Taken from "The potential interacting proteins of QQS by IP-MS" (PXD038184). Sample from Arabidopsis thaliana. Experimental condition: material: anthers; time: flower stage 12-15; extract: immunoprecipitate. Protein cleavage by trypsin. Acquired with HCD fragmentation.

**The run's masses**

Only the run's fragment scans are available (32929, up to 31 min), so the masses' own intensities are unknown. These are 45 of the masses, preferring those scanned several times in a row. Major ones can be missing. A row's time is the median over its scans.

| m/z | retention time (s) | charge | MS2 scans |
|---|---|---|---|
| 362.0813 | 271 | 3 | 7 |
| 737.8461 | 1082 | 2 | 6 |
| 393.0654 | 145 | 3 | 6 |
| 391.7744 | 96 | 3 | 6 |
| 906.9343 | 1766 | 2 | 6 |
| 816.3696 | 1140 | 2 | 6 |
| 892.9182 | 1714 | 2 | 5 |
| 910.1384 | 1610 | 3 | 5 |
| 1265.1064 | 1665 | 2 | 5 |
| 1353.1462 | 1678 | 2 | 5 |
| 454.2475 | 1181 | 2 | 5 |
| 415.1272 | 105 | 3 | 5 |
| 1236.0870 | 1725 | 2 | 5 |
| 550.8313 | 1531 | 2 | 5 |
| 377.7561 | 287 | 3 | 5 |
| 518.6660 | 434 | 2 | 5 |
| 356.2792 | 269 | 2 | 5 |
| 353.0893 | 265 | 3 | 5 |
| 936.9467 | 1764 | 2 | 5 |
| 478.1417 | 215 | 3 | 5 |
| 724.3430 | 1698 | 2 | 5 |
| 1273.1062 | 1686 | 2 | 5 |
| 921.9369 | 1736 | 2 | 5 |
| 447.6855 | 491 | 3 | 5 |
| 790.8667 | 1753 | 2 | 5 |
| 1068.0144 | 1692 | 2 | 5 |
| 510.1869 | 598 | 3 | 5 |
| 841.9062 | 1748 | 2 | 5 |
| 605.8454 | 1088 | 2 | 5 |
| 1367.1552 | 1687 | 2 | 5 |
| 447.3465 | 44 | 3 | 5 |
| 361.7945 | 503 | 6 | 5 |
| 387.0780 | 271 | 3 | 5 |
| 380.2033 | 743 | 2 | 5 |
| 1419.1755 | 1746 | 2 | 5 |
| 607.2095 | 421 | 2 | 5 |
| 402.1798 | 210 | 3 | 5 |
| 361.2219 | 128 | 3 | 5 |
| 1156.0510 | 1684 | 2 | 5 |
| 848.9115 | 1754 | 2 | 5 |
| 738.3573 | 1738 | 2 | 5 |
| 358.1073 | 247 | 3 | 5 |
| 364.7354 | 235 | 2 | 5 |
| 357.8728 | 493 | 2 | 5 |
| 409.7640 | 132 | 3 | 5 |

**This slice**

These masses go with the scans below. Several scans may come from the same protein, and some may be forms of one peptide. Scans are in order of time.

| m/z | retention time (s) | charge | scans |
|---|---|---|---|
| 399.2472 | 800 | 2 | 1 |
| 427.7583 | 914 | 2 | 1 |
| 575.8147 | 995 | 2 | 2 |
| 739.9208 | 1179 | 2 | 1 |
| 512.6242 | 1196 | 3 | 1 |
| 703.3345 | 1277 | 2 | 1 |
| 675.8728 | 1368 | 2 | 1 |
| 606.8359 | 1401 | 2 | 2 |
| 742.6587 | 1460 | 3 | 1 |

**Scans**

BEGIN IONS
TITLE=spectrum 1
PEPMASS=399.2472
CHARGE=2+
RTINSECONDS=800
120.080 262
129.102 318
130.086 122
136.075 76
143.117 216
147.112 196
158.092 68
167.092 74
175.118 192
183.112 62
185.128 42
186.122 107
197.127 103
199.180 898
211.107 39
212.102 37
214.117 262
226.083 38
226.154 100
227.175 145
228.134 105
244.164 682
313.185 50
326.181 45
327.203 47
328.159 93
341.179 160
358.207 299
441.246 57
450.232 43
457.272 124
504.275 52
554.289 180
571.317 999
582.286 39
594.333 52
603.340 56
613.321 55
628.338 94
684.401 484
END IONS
Candidates:
1. IINVNPK (prob. 99%)
Protein: Pectinesterase PPME1 (PPME1, Q84WM7) (or a close relative)
Peak annotations: y1-H2O = 129.102, y1-NH3 = 130.086, y1 = 147.112, internal NV-CO = 186.122, a2 = 199.180, internal NP = 212.102, internal NV = 214.117, y2-H2O = 226.154, b2 = 227.175, internal IN = 228.134, y2 = 244.164, internal INV = 327.203, internal NVN = 328.159, y3-NH3 = 341.179, y3 = 358.207, internal INVN = 441.246, y4 = 457.272, y5-NH3 = 554.289, y5 = 571.317, y6 = 684.401

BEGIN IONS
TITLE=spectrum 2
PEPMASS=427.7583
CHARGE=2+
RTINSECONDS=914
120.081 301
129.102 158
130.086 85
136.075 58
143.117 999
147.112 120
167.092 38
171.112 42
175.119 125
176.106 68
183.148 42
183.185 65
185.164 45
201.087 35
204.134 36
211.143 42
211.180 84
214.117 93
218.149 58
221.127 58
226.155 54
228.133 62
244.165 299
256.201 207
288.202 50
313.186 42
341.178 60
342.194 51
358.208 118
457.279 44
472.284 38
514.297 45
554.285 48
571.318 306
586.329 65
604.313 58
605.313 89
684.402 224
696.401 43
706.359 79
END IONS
Against scan 1, this peptide measures about 57.02 Da heavier. The peaks in common include that scan's y1, y2, y3, y4, y5 and y6.
Candidates:
1. [Carbamidomethyl]-IINVNPK (prob. 90%)
Protein: Pectinesterase PPME1 (PPME1, Q84WM7) (or a close relative)
Peak annotations: y1-H2O = 129.102, y1-NH3 = 130.086, a1 = 143.117, y1 = 147.112, b1 = 171.112, internal NV = 214.117, y2-H2O = 226.155, internal IN = 228.133, y2 = 244.165, a2 = 256.201, y3-NH3 = 341.178, y3 = 358.208, y4 = 457.279, y5 = 571.318, y6 = 684.402

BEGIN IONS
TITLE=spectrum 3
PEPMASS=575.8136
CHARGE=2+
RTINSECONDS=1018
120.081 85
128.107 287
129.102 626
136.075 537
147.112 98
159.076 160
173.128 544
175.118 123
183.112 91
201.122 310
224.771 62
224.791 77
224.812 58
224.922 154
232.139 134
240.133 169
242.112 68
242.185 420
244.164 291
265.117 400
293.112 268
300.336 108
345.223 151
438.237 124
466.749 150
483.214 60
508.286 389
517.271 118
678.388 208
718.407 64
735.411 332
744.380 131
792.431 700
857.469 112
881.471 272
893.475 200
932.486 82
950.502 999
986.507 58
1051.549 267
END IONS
Candidates:
1. VTGTGGGIYLGR (prob. 99%)
Protein: Pectinesterase PPME1 (PPME1, Q84WM7) (or a close relative)
Peak annotations: imm. Y = 136.075, internal TG = 159.076, a2 = 173.128, y1 = 175.118, b2-H2O = 183.112, b2 = 201.122, y2 = 232.139, b3-H2O = 240.133, y3 = 345.223, y9-H2O 2+ = 438.237, y10-H2O 2+ = 466.749, y4 = 508.286, y11-H2O 2+ = 517.271, y6 = 678.388, y7 = 735.411, y8 = 792.431, y9 = 893.475, y10-H2O = 932.486, y10 = 950.502, y11 = 1051.549

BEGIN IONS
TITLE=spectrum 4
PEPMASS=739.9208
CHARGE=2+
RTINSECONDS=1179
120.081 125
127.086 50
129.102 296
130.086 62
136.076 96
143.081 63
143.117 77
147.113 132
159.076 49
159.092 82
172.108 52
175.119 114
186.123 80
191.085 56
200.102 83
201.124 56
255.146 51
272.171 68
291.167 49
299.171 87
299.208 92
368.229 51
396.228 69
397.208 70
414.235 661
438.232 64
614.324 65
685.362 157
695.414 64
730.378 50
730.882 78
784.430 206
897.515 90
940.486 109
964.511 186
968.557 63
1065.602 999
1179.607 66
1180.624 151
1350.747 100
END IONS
Candidates:
1. KGLDPALVAAEAAPR (prob. 99%)
Protein: Pectinesterase PPME1 (PPME1, Q84WM7) (or a close relative)
Peak annotations: internal AA = 143.081, y1 = 175.119, b2 = 186.123, y2-NH3 = 255.146, y2 = 272.171, b3 = 299.208, b4-H2O = 396.228, b4-NH3 = 397.208, b4 = 414.235, y6 = 614.324, y7 = 685.362, b7 = 695.414, y8 = 784.430, y9 = 897.515, y10 = 968.557, b11 = 1065.602, y12 = 1180.624, y14 = 1350.747
Probably co-isolated: QAVTNPTNTIFGSK [z=2] - y1 = 147.113, b2 = 200.102, y3 = 291.167, b3 = 299.171, y4 = 438.232, y9 = 964.511, y11 = 1179.607

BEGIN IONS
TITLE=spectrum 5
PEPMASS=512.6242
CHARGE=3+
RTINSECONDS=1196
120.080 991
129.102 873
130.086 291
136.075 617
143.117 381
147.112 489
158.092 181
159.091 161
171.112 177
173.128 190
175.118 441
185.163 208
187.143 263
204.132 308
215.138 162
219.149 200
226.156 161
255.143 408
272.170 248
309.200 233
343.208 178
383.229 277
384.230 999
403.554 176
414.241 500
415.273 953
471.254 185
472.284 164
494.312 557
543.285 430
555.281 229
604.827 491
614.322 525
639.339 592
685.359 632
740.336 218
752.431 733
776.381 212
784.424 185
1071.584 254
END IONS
Relative to scan 4, this peptide measures about 57.02 Da heavier. Shared peaks include scan 4's y1, y2, y6, y7 and y8. Shifted by that mass: scan 4's b4 to 471.254, b7 to 752.431.
Candidates:
1. KGLD[Carbamidomethyl]PALVAAEAAPR (prob. 55%)
2. [Carbamidomethyl]-KGLDPALVAAEAAPR (prob. 15%)
The site of the modification is ambiguous.
Protein: Pectinesterase PPME1 (PPME1, Q84WM7) (or a close relative), if the peptide is right
Peak annotations for the first candidate: y1-NH3 = 158.092, y1 = 175.118, y2-NH3 = 255.143, y2 = 272.170, y3 = 343.208, y4 = 414.241, b4 = 471.254, y5 = 543.285, y6 = 614.322, b6 = 639.339, y7 = 685.359, b7 = 752.431, y8 = 784.424

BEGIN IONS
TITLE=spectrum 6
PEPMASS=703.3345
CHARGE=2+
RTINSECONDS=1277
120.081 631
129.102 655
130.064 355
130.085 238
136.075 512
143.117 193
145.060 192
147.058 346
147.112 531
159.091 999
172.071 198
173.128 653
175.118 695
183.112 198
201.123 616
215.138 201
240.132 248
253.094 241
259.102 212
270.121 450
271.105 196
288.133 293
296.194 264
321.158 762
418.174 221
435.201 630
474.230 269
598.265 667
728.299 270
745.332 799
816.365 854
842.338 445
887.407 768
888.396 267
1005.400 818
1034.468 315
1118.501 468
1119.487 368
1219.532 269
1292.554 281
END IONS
Candidates:
1. ISGNFAAFYNC[Propionamide]K (prob. 90%)
Protein: Pectinesterase PPME1 (PPME1, Q84WM7) (or a close relative)
Peak annotations: imm. F = 120.081, y1-H2O = 129.102, y1-NH3 = 130.085, imm. Y = 136.075, internal SG = 145.060, y1 = 147.112, internal GN = 172.071, a2 = 173.128, b2-H2O = 183.112, b2 = 201.123, b3-H2O = 240.132, internal SGN = 259.102, y2 = 321.158, y3-NH3 = 418.174, y3 = 435.201, y4 = 598.265, y5-NH3 = 728.299, y5 = 745.332, y6 = 816.365, y7 = 887.407, y8 = 1034.468, y11 = 1292.554

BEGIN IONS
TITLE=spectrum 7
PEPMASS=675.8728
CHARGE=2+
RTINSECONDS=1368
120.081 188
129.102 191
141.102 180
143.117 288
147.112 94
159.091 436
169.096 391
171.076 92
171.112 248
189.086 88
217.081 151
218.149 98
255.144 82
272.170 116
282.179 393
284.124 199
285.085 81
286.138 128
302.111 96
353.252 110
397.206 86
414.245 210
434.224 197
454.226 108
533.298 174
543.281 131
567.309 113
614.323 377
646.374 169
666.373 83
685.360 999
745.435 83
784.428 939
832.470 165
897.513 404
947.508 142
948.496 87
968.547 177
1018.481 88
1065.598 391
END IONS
Compared with scan 4, this peptide measures about 128.10 Da lighter. Recurring here: that scan's y2, y6, y7, y8, y9 and y10. Shifted by that mass: scan 4's b3 to 171.112 (b2 here), b4 to 286.138 (b3 here), b7 to 567.309 (b6 here).
Candidates:
1. GLDPALVAAEAAPR (prob. 99%)
Protein: Pectinesterase PPME1 (PPME1, Q84WM7) (or a close relative)
Peak annotations: internal PA-CO = 141.102, a2 = 143.117, internal PA = 169.096, b2 = 171.112, y2-NH3 = 255.144, y2 = 272.170, internal PAL = 282.179, internal DPA = 284.124, b3 = 286.138, internal LDPA = 397.206, y4 = 414.245, b5 = 454.226, y11 2+ = 533.298, y5 = 543.281, b6 = 567.309, y6 = 614.323, b7 = 666.373, y7 = 685.360, y8 = 784.428, y9 = 897.513, y10 = 968.547, y11 = 1065.598

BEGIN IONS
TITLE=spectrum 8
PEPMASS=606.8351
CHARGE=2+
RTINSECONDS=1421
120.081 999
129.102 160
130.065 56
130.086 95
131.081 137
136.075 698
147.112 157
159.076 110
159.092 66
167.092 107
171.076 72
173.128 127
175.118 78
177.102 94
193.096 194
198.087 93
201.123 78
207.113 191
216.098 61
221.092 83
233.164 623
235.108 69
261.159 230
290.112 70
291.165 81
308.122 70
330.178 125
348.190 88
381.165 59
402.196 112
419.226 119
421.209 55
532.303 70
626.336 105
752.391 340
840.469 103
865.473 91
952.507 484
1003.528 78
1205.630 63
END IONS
Candidates:
1. FLSLGYIQGSK (prob. 99%)
Protein: Pectinesterase PPME1 (PPME1, Q84WM7) (or a close relative)
Peak annotations: imm. F = 120.081, y1-H2O = 129.102, y1-NH3 = 130.086, imm. Y = 136.075, y1 = 147.112, internal LS-CO = 173.128, internal GY-CO = 193.096, internal LS = 201.123, internal GY = 221.092, a2 = 233.164, b2 = 261.159, y3 = 291.165, b3-H2O = 330.178, b3 = 348.190, y4-NH3 = 402.196, y4 = 419.226, internal SLGY = 421.209, y5 = 532.303, y7 = 752.391, y8 = 865.473, y9 = 952.507

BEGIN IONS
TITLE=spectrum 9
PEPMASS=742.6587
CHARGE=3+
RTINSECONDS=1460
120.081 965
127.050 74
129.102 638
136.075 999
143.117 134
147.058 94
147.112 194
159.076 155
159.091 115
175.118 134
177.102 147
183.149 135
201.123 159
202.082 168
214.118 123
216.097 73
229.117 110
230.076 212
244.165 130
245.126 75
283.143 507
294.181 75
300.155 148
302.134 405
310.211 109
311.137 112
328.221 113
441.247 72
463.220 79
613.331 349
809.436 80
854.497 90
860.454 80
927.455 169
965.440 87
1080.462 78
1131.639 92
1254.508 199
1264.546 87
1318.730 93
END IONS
Candidates:
1. FYGFQDTIC[Propionamide]DDTGNHFFK (prob. 40%)
Protein: Pectinesterase PPME1 (PPME1, Q84WM7) (or a close relative), if the peptide is right
Peak annotations: imm. F = 120.081, y1-H2O = 129.102, imm. Y = 136.075, y1 = 147.112, internal TG = 159.076, a2 = 283.143, y2 = 294.181, b2 = 311.137, y3 = 441.247, y8 = 965.440, y9 = 1080.462, y10 = 1254.508

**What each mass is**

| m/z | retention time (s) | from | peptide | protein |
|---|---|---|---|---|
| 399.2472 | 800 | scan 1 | IINVNPK | PPME1 (or a close relative) |
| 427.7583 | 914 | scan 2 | [Carbamidomethyl]-IINVNPK | PPME1 (or a close relative) |
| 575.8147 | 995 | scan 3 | VTGTGGGIYLGR | PPME1 (or a close relative) |
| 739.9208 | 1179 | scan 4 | KGLDPALVAAEAAPR | PPME1 (or a close relative) |
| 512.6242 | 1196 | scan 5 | KGLD[Carbamidomethyl]PALVAAEAAPR (uncertain) | PPME1 (or a close relative), if the peptide is right |
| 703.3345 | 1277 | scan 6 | ISGNFAAFYNC[Propionamide]K | PPME1 (or a close relative) |
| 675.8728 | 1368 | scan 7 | GLDPALVAAEAAPR | PPME1 (or a close relative) |
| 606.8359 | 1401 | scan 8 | FLSLGYIQGSK | PPME1 (or a close relative) |
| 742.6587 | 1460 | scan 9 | FYGFQDTIC[Propionamide]DDTGNHFFK (only a guess) | PPME1 (or a close relative), if the peptide is right |

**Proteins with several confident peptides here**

- Scans 1, 2, 3, 4, 6, 7 and 8: 6 peptides of Pectinesterase PPME1 (PPME1, Q84WM7). These scans cover residues 51-72, 180-191, 264-275 and 343-353 of its 361 residues. Each could also come from a close relative. Scans 5 and 9 may belong here too.